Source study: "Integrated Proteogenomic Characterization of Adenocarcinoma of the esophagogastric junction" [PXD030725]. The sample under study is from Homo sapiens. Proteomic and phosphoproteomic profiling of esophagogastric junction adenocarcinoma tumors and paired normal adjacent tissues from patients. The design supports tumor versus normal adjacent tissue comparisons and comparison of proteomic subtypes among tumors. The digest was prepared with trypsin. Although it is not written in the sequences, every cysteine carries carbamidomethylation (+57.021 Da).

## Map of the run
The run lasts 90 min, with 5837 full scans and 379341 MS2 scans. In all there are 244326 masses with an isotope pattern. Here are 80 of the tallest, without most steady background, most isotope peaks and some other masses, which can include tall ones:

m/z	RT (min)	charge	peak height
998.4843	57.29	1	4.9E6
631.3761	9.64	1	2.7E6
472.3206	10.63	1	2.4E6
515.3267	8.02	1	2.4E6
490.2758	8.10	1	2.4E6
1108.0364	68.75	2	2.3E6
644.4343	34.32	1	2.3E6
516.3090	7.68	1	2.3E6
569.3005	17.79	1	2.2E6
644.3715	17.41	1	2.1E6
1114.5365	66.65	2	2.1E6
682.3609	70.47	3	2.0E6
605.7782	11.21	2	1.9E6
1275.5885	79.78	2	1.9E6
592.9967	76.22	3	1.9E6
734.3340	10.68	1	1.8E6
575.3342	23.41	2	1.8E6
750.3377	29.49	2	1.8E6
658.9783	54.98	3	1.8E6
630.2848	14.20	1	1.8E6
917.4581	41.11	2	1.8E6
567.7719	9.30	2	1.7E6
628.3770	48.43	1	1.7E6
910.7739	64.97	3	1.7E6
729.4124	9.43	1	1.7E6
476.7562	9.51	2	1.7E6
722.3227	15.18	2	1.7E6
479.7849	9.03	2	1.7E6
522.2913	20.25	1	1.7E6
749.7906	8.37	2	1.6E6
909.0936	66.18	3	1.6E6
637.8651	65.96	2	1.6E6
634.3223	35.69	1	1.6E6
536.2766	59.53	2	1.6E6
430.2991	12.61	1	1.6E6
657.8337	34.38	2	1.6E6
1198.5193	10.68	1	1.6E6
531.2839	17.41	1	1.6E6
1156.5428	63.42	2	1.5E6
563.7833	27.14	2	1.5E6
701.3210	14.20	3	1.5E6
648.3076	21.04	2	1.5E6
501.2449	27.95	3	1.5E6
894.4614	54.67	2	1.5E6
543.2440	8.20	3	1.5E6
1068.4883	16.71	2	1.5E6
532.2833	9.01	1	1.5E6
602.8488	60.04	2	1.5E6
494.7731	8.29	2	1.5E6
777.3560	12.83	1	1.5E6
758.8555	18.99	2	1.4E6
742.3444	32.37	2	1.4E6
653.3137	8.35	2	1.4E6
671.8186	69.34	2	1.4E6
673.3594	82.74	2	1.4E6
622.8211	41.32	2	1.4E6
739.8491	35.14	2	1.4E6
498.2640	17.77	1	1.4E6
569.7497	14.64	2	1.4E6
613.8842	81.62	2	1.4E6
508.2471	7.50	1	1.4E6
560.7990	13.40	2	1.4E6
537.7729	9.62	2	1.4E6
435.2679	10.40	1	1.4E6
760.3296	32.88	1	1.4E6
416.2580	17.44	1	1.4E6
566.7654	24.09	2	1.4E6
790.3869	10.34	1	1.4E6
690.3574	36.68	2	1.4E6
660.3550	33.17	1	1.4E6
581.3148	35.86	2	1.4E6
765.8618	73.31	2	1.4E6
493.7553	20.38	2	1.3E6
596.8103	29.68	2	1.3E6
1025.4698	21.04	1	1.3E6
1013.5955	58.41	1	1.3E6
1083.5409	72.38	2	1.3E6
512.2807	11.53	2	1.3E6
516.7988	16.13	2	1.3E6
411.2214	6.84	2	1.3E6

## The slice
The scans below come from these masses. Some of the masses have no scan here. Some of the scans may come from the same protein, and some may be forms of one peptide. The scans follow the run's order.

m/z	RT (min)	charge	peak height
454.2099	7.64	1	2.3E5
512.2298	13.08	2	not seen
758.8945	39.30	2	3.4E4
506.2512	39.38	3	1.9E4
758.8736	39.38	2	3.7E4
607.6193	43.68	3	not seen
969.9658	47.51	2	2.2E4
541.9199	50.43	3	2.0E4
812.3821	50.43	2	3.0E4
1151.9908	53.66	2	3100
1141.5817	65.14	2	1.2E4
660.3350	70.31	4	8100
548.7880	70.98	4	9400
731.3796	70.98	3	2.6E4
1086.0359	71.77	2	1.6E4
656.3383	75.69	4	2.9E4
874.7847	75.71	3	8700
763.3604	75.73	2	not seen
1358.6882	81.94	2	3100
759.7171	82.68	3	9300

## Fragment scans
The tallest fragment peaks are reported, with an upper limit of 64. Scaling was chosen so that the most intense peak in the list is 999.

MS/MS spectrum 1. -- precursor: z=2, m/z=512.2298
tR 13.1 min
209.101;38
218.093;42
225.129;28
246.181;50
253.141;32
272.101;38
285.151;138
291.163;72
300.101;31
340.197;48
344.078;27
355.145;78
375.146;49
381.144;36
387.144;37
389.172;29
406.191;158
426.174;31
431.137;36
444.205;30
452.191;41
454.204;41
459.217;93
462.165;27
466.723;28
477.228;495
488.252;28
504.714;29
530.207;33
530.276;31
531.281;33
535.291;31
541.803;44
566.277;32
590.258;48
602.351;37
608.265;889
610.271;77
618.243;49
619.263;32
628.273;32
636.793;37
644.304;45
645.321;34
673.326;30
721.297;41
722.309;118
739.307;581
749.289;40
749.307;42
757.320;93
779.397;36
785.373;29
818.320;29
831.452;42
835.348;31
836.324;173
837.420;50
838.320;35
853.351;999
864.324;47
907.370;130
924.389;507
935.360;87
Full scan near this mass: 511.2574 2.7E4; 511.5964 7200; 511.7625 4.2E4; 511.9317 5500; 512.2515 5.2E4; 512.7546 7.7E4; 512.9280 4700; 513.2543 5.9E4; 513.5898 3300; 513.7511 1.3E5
Leading candidate: VANMMADSGK (confidence 99%)
Protein: Phospholipase B-like 1 (PLBD1, Q6P4A8)
Peak labels:
* 291.163 = y3 +SGK
* 406.191 = y4 +D
* 477.228 = y5 +A
* 608.265 = y6 +M
* 739.307 = y7 +M
* 853.351 = y8 +N
* 924.389 = y9 +A
* 285.151 = b3 +VAN
* 459.217 = y5-H2O
* 590.258 = y6-H2O
* 721.297 = y7-H2O
* 835.348 = y8-H2O
* 836.324 = y8-NH3
* 907.370 = y9-NH3
* 530.207 = b5-NH3

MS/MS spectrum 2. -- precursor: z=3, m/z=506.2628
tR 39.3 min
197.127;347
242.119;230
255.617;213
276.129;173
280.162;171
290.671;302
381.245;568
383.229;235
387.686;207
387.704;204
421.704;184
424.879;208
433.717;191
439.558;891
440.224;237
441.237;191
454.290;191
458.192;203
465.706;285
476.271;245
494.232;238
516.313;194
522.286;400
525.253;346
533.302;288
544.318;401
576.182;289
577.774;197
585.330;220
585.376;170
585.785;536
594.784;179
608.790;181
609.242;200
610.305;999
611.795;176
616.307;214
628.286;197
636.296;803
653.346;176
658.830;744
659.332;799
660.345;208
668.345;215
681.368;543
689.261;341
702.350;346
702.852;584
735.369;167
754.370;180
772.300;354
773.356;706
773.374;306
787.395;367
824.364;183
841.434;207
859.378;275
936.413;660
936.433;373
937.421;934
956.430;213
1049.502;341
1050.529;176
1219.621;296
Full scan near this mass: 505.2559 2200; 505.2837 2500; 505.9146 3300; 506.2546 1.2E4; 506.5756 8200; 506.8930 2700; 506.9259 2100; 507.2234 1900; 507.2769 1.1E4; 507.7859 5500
Leading candidate: LSPGIIYHCDLTK (confidence 99%)
Protein: Prolyl endopeptidase (PREP, P48147)
Peak labels:
* 476.271 = y4
* 636.296 = y5 +C
* 773.356 = y6 +H
* 936.433 = y7 +Y
* 1049.502 = y8 +I
* 525.253 = y8++
* 1219.621 = y10 +GI
* 610.305 = y10++
* 658.830 = y11++ +P
* 439.558 = y11+++
* 702.350 = y12++ +S
* 441.237 = b8++
* 280.162 = b3-H2O
* 381.245 = int PGII
* 576.182 = int YHCD
* 681.368 = int PGIIYH
* 659.332 = y11++ isotope
* 702.852 = y12++ isotope

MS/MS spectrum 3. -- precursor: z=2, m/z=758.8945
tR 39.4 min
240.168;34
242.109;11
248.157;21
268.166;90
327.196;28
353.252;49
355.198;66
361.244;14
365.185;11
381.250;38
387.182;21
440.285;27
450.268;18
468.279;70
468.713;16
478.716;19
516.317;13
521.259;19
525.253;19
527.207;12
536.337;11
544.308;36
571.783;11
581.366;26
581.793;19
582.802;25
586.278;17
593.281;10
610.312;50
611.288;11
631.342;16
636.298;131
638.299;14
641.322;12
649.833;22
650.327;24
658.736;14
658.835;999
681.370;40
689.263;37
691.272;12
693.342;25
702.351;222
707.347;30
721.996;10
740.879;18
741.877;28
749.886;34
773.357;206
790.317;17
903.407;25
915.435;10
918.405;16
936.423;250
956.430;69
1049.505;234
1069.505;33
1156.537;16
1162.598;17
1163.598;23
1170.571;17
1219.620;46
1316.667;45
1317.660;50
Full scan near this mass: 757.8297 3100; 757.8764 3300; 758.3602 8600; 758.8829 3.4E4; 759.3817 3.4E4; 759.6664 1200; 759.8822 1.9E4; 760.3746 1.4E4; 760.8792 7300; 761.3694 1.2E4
Same neutral mass as scan 2, at another charge and at about the same time. Recurring here: that scan's y6, y7, y8, y8++, y10, y10++, y11++ and y12++.
Leading candidate: LSPGIIYHCDLTK (confidence 99%)
Protein: Prolyl endopeptidase (PREP, P48147)
Peak labels:
* 248.157 = y2 +TK
* 361.244 = y3 +L
* 636.298 = y5 +CD
* 773.357 = y6 +H
* 387.182 = y6++
* 936.423 = y7 +Y
* 468.713 = y7++
* 1049.505 = y8 +I
* 525.253 = y8++
* 1162.598 = y9 +I
* 581.793 = y9++
* 1219.620 = y10 +G
* 610.312 = y10++
* 1316.667 = y11 +P
* 658.835 = y11++
* 702.351 = y12++ +S
* 355.198 = b4
* 468.279 = b5 +I
* 581.366 = b6 +I
* 521.259 = b9++ +YHC
* 1156.537 = b10 +D
* 918.405 = y7-H2O
* 649.833 = y11-H2O++
* 650.327 = y11-NH3++
* 693.342 = y12-H2O++
* 450.268 = b5-H2O
* 440.285 = a5
* 749.886 = precursor-H2O++
* 268.166 = int PGI
* 381.250 = int PGII
* 544.308 = int PGIIY
* 681.370 = int PGIIYH
* 1163.598 = y9 isotope
* 1317.660 = y11 isotope

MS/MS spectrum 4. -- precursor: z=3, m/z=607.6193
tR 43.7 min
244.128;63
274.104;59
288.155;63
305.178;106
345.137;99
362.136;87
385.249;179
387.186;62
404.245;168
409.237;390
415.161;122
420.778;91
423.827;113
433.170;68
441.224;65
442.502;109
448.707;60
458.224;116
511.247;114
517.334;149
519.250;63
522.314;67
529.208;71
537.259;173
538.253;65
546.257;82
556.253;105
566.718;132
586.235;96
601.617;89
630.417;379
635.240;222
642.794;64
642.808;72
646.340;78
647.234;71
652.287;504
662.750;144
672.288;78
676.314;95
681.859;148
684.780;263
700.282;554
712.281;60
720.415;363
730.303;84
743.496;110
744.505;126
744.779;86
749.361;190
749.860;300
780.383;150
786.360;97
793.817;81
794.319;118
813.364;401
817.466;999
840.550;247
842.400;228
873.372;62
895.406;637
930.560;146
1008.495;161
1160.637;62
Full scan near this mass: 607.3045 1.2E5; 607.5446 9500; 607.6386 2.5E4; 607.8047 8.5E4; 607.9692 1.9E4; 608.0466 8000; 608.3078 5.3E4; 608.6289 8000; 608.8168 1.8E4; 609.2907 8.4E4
Leading candidate: no reliable match

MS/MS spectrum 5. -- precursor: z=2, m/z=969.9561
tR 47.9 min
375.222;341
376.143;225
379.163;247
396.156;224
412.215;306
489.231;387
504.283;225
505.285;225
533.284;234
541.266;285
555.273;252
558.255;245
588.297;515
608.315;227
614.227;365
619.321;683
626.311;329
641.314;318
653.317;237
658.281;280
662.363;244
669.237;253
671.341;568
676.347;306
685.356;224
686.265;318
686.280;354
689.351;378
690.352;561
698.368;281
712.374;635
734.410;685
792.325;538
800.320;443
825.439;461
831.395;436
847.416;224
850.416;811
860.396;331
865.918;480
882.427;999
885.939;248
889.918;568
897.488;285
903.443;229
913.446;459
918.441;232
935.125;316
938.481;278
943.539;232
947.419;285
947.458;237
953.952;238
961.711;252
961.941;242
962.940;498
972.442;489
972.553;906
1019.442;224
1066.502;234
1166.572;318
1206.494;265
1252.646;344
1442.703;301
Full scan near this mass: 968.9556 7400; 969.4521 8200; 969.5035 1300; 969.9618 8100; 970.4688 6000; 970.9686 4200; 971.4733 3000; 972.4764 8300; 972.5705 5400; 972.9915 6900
Leading candidate: YNSGTYNNQYM[Oxidation]VLDLK (confidence 90%)
Protein: Phospholipase B-like 1 (PLBD1, Q6P4A8)
Peak labels:
* 375.222 = y3 +DLK
* 734.410 = y6 +M[Oxidation]VL
* 897.488 = y7 +Y
* 831.395 = y14++
* 686.280 = b6
* 800.320 = b7 +N
* 658.281 = a6

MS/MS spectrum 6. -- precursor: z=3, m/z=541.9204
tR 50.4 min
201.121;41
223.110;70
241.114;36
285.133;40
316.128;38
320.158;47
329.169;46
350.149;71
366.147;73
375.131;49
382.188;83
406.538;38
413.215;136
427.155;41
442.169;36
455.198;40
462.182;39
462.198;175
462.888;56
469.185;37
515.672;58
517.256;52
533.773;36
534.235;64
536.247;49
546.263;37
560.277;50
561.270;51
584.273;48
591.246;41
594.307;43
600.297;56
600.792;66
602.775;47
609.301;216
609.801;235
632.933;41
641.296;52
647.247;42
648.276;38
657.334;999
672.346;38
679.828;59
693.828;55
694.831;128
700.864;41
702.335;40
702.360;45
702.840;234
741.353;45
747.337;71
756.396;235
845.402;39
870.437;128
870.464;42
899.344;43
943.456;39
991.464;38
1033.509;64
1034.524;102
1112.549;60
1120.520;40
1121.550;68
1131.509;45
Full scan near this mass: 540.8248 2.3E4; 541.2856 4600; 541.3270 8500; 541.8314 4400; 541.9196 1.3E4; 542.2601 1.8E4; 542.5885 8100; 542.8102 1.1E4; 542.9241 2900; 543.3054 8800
Leading candidate: GYWPSYNVPFHEK (confidence 99%)
Protein: Phospholipase B-like 1 (PLBD1, Q6P4A8)
Peak labels:
* 413.215 = y3 +HEK
* 560.277 = y4 +F
* 657.334 = y5 +P
* 329.169 = y5++
* 756.396 = y6 +V
* 870.437 = y7 +N
* 1033.509 = y8 +Y
* 517.256 = y8++
* 1120.520 = y9 +S
* 609.301 = y10++ +P
* 702.335 = y11++ +W
* 591.246 = b5
* 320.158 = y5-H2O++
* 600.297 = y10-H2O++
* 600.792 = y10-NH3++
* 693.828 = y11-NH3++
* 536.247 = precursor-NH3+++
* 285.133 = int FH
* 350.149 = int YW
* 382.188 = int PFH
* 462.198 = int PSYN
* 534.235 = int YWPS
* 609.801 = y10++ isotope

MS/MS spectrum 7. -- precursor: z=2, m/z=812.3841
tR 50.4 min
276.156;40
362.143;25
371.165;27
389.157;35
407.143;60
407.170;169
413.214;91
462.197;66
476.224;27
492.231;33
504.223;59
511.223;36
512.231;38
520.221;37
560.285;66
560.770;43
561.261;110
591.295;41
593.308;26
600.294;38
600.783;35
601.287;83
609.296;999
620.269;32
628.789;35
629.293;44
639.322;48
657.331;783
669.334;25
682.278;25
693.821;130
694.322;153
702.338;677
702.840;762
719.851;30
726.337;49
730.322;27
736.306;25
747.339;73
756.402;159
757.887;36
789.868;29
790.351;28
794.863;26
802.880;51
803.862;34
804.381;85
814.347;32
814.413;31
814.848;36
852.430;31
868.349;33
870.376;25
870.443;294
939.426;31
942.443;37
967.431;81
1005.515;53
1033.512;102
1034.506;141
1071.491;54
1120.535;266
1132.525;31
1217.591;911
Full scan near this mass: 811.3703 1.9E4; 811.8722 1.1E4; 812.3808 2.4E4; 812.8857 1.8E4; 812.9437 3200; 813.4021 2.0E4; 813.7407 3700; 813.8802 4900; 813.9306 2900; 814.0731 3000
Same neutral mass as scan 6, in a different charge state and at about the same time. The peaks in common include that scan's y4, y5, y6, y7, y8, y9, y10++ and y11++.
Leading candidate: GYWPSYNVPFHEK (confidence 99%)
Protein: Phospholipase B-like 1 (PLBD1, Q6P4A8)
Peak labels:
* 276.156 = y2 +EK
* 413.214 = y3 +H
* 560.285 = y4 +F
* 657.331 = y5 +P
* 756.402 = y6 +V
* 870.443 = y7 +N
* 1033.512 = y8 +Y
* 1120.535 = y9 +S
* 560.770 = y9++
* 1217.591 = y10 +P
* 609.296 = y10++
* 702.338 = y11++ +W
* 407.170 = b3 +GYW
* 504.223 = b4 +P
* 868.349 = b7 +SYN
* 967.431 = b8 +V
* 639.322 = y5-H2O
* 852.430 = y7-H2O
* 600.294 = y10-H2O++
* 600.783 = y10-NH3++
* 693.821 = y11-NH3++
* 389.157 = b3-H2O
* 736.306 = b6-H2O
* 730.322 = b12-H2O++
* 476.224 = a4
* 803.862 = precursor-NH3++
* 462.197 = int PSYN
* 561.261 = int PSYNV
* 694.322 = y11-NH3++ isotope
* 702.840 = y11++ isotope

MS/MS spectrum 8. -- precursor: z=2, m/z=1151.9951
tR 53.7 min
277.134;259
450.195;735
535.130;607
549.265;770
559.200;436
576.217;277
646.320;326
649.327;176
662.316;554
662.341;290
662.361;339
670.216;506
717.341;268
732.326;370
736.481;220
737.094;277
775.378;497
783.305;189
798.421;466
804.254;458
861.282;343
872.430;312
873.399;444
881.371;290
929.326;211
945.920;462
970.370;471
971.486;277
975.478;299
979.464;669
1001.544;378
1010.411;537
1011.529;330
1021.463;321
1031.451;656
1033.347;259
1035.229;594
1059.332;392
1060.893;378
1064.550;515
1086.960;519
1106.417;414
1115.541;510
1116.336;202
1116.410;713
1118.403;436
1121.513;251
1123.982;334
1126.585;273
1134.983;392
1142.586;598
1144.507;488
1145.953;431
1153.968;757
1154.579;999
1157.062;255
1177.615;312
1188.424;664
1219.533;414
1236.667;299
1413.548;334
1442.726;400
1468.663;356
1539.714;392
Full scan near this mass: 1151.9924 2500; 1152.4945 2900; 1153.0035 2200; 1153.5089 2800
Leading candidate: SSFQVLNNPQAQQGCSCGSSF (confidence 85%)
Protein: Iron-sulfur cluster assembly 2 homolog, mitochondrial (ISCA2, Q86U28)
Peak labels:
* 804.254 = y7
* 861.282 = y8 +G
* 1188.424 = y11 +AQQ
* 1413.548 = y13 +PQ
* 450.195 = b4
* 549.265 = b5 +V
* 662.341 = b6 +L
* 1115.541 = b10
* 872.430 = b8-H2O
* 873.399 = b8-NH3

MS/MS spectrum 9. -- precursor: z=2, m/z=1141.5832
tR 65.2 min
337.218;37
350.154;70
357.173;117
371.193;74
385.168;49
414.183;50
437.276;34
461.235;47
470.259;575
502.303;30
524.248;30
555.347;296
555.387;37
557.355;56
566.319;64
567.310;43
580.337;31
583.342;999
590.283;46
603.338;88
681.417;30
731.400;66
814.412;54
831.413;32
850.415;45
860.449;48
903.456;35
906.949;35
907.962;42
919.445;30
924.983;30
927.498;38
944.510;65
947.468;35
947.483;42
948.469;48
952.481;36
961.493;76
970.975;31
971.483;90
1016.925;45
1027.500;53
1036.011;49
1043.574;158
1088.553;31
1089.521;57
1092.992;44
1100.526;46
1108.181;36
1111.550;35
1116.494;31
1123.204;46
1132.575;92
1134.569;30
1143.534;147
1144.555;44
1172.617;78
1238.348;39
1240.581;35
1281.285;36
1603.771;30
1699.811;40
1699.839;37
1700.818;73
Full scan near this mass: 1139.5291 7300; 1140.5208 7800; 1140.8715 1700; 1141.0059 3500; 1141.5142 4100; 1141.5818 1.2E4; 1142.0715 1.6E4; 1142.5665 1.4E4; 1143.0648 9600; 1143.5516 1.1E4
Leading candidate: IVEQIPTYVEYSEQTDVLR (confidence 99%)
Protein: Phospholipase B-like 1 (PLBD1, Q6P4A8)
Peak labels:
* 502.303 = y4
* 603.338 = y5 +T
* 731.400 = y6 +Q
* 860.449 = y7 +E
* 947.483 = y8 +S
* 1699.811 = y14
* 850.415 = y14++
* 906.949 = y15++ +I
* 970.975 = y16++ +Q
* 470.259 = b4
* 583.342 = b5 +I
* 944.510 = b8 +PTY
* 1043.574 = b9 +V
* 1172.617 = b10 +E
* 566.319 = b5-NH3
* 927.498 = b8-NH3
* 555.347 = a5
* 1132.575 = precursor-H2O++
* 357.173 = int VEQ
* 371.193 = int EQI
* 461.235 = int PTYV
* 590.283 = int PTYVE
* 1700.818 = y14 isotope

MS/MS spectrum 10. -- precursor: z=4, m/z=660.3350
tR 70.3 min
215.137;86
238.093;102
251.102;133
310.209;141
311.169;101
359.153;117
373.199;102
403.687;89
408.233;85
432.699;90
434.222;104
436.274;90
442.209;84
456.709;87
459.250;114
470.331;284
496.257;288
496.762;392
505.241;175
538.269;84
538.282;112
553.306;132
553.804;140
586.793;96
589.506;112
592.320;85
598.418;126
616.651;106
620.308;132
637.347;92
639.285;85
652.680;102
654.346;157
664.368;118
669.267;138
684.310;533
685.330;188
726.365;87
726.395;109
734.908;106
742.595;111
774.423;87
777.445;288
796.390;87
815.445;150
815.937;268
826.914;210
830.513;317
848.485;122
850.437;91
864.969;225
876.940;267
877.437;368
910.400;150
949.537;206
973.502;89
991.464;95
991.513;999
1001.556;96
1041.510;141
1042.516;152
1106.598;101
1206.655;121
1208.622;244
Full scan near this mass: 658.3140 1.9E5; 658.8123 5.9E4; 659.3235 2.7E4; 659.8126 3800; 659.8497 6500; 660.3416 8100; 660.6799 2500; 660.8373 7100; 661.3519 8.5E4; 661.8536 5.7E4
Leading candidate: TLHQGM[Oxidation]PEVYNFDFITMKPILK (confidence 90%)
Protein: Phospholipase B-like 1 (PLBD1, Q6P4A8)
Peak labels:
* 470.331 = y4
* 598.418 = y5 +K
* 830.513 = y7 +TM
* 815.445 = y13++
* 864.969 = y14++ +V
* 215.137 = b2 +TL
* 684.310 = b6
* 910.400 = b8 +PE
* 505.241 = b9++ +V
* 1042.516 = y17-H2O++
* 620.308 = b6-CH4SO
* 991.464 = b9-H2O

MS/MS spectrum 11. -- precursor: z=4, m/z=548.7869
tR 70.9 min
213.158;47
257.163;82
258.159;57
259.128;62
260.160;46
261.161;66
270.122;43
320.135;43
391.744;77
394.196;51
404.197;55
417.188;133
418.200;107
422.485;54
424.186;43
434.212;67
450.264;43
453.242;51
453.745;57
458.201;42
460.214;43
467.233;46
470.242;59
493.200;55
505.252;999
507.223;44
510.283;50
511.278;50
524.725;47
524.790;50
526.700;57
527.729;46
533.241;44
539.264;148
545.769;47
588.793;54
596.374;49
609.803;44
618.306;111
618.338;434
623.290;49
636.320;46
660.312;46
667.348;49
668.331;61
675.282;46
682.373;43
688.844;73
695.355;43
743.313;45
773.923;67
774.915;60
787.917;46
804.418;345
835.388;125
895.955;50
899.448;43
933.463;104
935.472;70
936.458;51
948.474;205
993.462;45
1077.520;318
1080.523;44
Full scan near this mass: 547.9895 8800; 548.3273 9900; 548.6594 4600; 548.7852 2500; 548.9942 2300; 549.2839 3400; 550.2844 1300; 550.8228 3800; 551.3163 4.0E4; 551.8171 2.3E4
Leading candidate: VLVPEHEKDVLEWIACVR (confidence 90%)
Protein: Prolyl endopeptidase (PREP, P48147)
Peak labels:
* 434.212 = y3 +CVR
* 505.252 = y4 +A
* 618.338 = y5 +I
* 933.463 = y7 +EW
* 467.233 = y7++
* 213.158 = b2 +VL
* 804.418 = b7
* 787.917 = b13++
* 257.163 = y2-NH3
* 417.188 = y3-NH3
* 394.196 = y6-NH3++
* 493.200 = int PEHE

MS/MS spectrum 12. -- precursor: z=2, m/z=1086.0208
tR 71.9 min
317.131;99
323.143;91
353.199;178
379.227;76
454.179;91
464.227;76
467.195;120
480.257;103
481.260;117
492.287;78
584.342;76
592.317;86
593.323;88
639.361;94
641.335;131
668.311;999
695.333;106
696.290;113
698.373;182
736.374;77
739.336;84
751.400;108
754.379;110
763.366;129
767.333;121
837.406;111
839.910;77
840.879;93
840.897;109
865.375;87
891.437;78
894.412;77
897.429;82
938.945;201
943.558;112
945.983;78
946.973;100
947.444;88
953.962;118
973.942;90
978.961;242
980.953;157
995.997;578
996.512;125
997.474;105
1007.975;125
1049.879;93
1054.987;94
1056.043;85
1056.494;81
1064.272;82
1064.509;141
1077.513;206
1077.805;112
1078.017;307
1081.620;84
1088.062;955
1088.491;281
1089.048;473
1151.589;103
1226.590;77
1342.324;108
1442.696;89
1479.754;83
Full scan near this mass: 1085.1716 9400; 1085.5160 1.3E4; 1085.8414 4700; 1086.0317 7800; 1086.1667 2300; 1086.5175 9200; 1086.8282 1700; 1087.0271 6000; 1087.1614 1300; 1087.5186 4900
Leading candidate: TLHQGMPEVYNFDFITMK (confidence 80%)
Protein: Phospholipase B-like 1 (PLBD1, Q6P4A8), if the peptide is right
Peak labels:
* 492.287 = y4
* 639.361 = y5 +F
* 754.379 = y6 +D
* 978.961 = y16++
* 480.257 = b4
* 668.311 = b6 +GM
* 894.412 = b8 +PE
* 947.444 = b16++
* 736.374 = y6-H2O
* 997.474 = y8-H2O
* 695.333 = y11-NH3++
* 938.945 = b16-NH3++
* 1077.513 = precursor-NH3++
* 1078.017 = precursor-NH3++ isotope

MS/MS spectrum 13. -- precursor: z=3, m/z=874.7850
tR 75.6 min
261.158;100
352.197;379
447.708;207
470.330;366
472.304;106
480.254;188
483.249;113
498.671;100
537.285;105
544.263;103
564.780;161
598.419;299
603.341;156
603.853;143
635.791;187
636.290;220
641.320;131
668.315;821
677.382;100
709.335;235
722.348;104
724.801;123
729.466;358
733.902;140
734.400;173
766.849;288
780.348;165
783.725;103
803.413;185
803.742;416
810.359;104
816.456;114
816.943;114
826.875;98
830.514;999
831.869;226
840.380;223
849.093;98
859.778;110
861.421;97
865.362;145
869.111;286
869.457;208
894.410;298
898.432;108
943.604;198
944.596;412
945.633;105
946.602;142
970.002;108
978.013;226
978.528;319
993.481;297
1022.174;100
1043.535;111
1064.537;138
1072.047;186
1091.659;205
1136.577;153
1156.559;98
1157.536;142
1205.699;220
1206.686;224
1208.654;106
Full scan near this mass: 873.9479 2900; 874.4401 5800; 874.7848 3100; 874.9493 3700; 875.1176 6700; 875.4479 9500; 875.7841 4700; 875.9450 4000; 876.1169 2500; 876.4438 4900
Against scan 10, this peptide measures about 15.98 Da lighter. The peaks in common include that scan's y4, y5 and y7. Shifted by that mass: scan 10's b8 to 894.410.
Leading candidate: TLHQGMPEVYNFDFITMKPILK (confidence 99%)
Protein: Phospholipase B-like 1 (PLBD1, Q6P4A8)
Peak labels:
* 470.330 = y4
* 598.419 = y5 +K
* 729.466 = y6 +M
* 830.514 = y7 +T
* 943.604 = y8 +I
* 472.304 = y8++
* 1205.699 = y10 +DF
* 603.341 = y10++
* 733.902 = y12++ +NF
* 978.013 = y16++
* 1043.535 = y17++ +M
* 1072.047 = y18++ +G
* 352.197 = b3 +TLH
* 480.254 = b4 +Q
* 537.285 = b5 +G
* 668.315 = b6 +M
* 894.410 = b8 +PE
* 447.708 = b8++
* 993.481 = b9 +V
* 1156.559 = b10 +Y
* 635.791 = b11++ +N
* 709.335 = b12++ +F
* 766.849 = b13++ +D
* 840.380 = b14++ +F
* 831.869 = b14-NH3++
* 869.111 = precursor-NH3+++
* 261.158 = int FI
* 636.290 = b11++ isotope
* 734.400 = y12++ isotope

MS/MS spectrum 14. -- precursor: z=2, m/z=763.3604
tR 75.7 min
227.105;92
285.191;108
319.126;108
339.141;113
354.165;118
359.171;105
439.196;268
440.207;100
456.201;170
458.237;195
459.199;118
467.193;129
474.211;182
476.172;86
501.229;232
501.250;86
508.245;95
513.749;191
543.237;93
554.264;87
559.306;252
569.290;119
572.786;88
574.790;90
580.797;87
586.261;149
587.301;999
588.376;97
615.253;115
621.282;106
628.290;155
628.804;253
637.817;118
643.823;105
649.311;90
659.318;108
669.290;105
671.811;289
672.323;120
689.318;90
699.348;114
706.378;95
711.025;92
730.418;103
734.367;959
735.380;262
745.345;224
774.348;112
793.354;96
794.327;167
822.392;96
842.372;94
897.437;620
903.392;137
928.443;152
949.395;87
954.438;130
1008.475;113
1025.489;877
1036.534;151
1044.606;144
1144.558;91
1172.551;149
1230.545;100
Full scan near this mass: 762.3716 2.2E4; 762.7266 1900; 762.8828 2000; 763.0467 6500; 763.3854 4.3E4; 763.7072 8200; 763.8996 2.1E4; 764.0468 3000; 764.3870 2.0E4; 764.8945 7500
Leading candidate: KDTEIFYQFTSF (confidence 99%)
Protein: Prolyl endopeptidase (PREP, P48147)
Peak labels:
* 354.165 = y3 +TSF
* 501.229 = y4 +F
* 474.211 = b4
* 587.301 = b5 +I
* 734.367 = b6 +F
* 897.437 = b7 +Y
* 1025.489 = b8 +Q
* 1172.551 = b9 +F
* 774.348 = y6-H2O
* 227.105 = b2-NH3
* 456.201 = b4-H2O
* 569.290 = b5-H2O
* 359.171 = b6-NH3++
* 440.207 = b7-H2O++
* 1008.475 = b8-NH3
* 628.290 = b10-H2O++
* 628.804 = b10-NH3++
* 671.811 = b11-H2O++
* 672.323 = b11-NH3++
* 559.306 = a5
* 1144.558 = a9
* 439.196 = int FYQ
* 586.261 = int FYQF

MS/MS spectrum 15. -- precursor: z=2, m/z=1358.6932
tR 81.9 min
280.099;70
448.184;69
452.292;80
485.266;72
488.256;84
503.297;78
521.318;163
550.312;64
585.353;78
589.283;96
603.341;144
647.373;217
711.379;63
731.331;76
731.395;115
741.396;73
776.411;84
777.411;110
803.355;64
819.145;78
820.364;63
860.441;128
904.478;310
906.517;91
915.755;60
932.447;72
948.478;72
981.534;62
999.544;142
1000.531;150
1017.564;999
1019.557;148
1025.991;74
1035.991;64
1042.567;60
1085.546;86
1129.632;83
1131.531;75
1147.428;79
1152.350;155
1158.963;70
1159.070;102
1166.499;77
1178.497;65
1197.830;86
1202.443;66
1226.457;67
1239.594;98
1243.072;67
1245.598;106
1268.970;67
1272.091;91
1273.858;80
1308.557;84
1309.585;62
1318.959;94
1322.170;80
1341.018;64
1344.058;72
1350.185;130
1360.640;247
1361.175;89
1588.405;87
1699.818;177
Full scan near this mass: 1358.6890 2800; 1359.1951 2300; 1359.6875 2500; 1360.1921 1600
Relative to scan 9, the neutral mass is about 434.22 Da heavier. The peaks in common include that scan's y5, y6, y7 and y14. Moved by the same mass: that scan's b4 to 904.478 (b8 here), b5 to 1017.564 (b9 here).
Leading candidate: GTLYIVEQIPTYVEYSEQTDVLR (confidence 90%)
Protein: Phospholipase B-like 1 (PLBD1, Q6P4A8)
Peak labels:
* 603.341 = y5
* 731.395 = y6 +Q
* 860.441 = y7 +E
* 1239.594 = y10 +EYS
* 1699.818 = y14
* 647.373 = b6
* 776.411 = b7 +E
* 904.478 = b8 +Q
* 1017.564 = b9 +I
* 485.266 = y4-NH3
* 999.544 = b9-H2O
* 1000.531 = b9-NH3
* 1350.185 = precursor-NH3++

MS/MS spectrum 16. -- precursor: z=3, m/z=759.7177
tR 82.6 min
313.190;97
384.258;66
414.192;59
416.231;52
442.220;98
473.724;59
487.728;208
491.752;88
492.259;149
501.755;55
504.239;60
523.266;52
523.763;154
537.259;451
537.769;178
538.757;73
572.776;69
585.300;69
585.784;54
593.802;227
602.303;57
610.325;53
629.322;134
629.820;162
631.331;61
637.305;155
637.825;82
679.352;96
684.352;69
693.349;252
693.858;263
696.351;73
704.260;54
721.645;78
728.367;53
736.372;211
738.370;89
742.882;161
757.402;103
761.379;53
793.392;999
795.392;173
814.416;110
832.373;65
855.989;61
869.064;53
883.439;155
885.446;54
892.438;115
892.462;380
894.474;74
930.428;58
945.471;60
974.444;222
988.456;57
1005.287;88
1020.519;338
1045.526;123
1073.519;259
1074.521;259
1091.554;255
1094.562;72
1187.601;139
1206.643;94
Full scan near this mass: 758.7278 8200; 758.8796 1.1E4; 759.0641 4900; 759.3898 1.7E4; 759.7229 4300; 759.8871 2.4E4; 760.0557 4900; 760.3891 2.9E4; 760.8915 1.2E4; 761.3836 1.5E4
Leading candidate: QRPDLFGCVIAQVGVMDMLK (confidence 99%)
Protein: Prolyl endopeptidase (PREP, P48147)
Peak labels:
* 637.305 = y5
* 736.372 = y6 +V
* 793.392 = y7 +G
* 892.462 = y8 +V
* 1020.519 = y9 +Q
* 1091.554 = y10 +A
* 610.325 = b5
* 757.402 = b6 +F
* 814.416 = b7 +G
* 974.444 = b8 +C
* 487.728 = b8++
* 1073.519 = b9 +V
* 537.259 = b9++
* 593.802 = b10++ +I
* 629.322 = b11++ +A
* 693.349 = b12++ +Q
* 742.882 = b13++ +V
* 501.755 = y9-H2O++
* 1074.521 = y10-NH3
* 537.769 = y10-NH3++
* 1187.601 = y11-NH3
* 585.300 = b10-NH3++
* 684.352 = b12-H2O++
* 1045.526 = a9
* 629.820 = b11++ isotope

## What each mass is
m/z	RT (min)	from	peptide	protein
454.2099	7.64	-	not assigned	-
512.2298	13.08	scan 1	VANMMADSGK	PLBD1
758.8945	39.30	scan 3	LSPGIIYHCDLTK	PREP
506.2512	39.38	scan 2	LSPGIIYHCDLTK	PREP
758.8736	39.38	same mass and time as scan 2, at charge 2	LSPGIIYHCDLTK	PREP
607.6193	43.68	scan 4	not assigned	-
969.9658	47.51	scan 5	YNSGTYNNQYM[Oxidation]VLDLK	PLBD1
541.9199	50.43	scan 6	GYWPSYNVPFHEK	PLBD1
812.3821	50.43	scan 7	GYWPSYNVPFHEK	PLBD1
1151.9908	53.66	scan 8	SSFQVLNNPQAQQGCSCGSSF	ISCA2
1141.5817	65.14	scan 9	IVEQIPTYVEYSEQTDVLR	PLBD1
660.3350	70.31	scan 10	TLHQGM[Oxidation]PEVYNFDFITMKPILK	PLBD1
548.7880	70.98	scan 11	VLVPEHEKDVLEWIACVR	PREP
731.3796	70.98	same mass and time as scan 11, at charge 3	VLVPEHEKDVLEWIACVR	PREP
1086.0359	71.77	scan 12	TLHQGMPEVYNFDFITMK (uncertain)	PLBD1, if the peptide is right
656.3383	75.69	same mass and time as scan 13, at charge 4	TLHQGMPEVYNFDFITMKPILK	PLBD1
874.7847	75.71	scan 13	TLHQGMPEVYNFDFITMKPILK	PLBD1
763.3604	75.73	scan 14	KDTEIFYQFTSF	PREP
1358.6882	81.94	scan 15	GTLYIVEQIPTYVEYSEQTDVLR	PLBD1
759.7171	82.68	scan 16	QRPDLFGCVIAQVGVMDMLK	PREP

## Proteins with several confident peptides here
- Scans 1, 5, 6, 7, 9, 10, 13 and 15: 6 peptides of Phospholipase B-like 1 (PLBD1, Q6P4A8). These scans cover residues 328-337, 346-361, 372-394, 396-408 and 528-549 of its 553 residues. Scan 12 may belong here too.
- Scans 2, 3, 11, 14 and 16: 4 peptides of Prolyl endopeptidase (PREP, P48147). These scans cover residues 328-345, 390-414 and 566-585 of its 710 residues.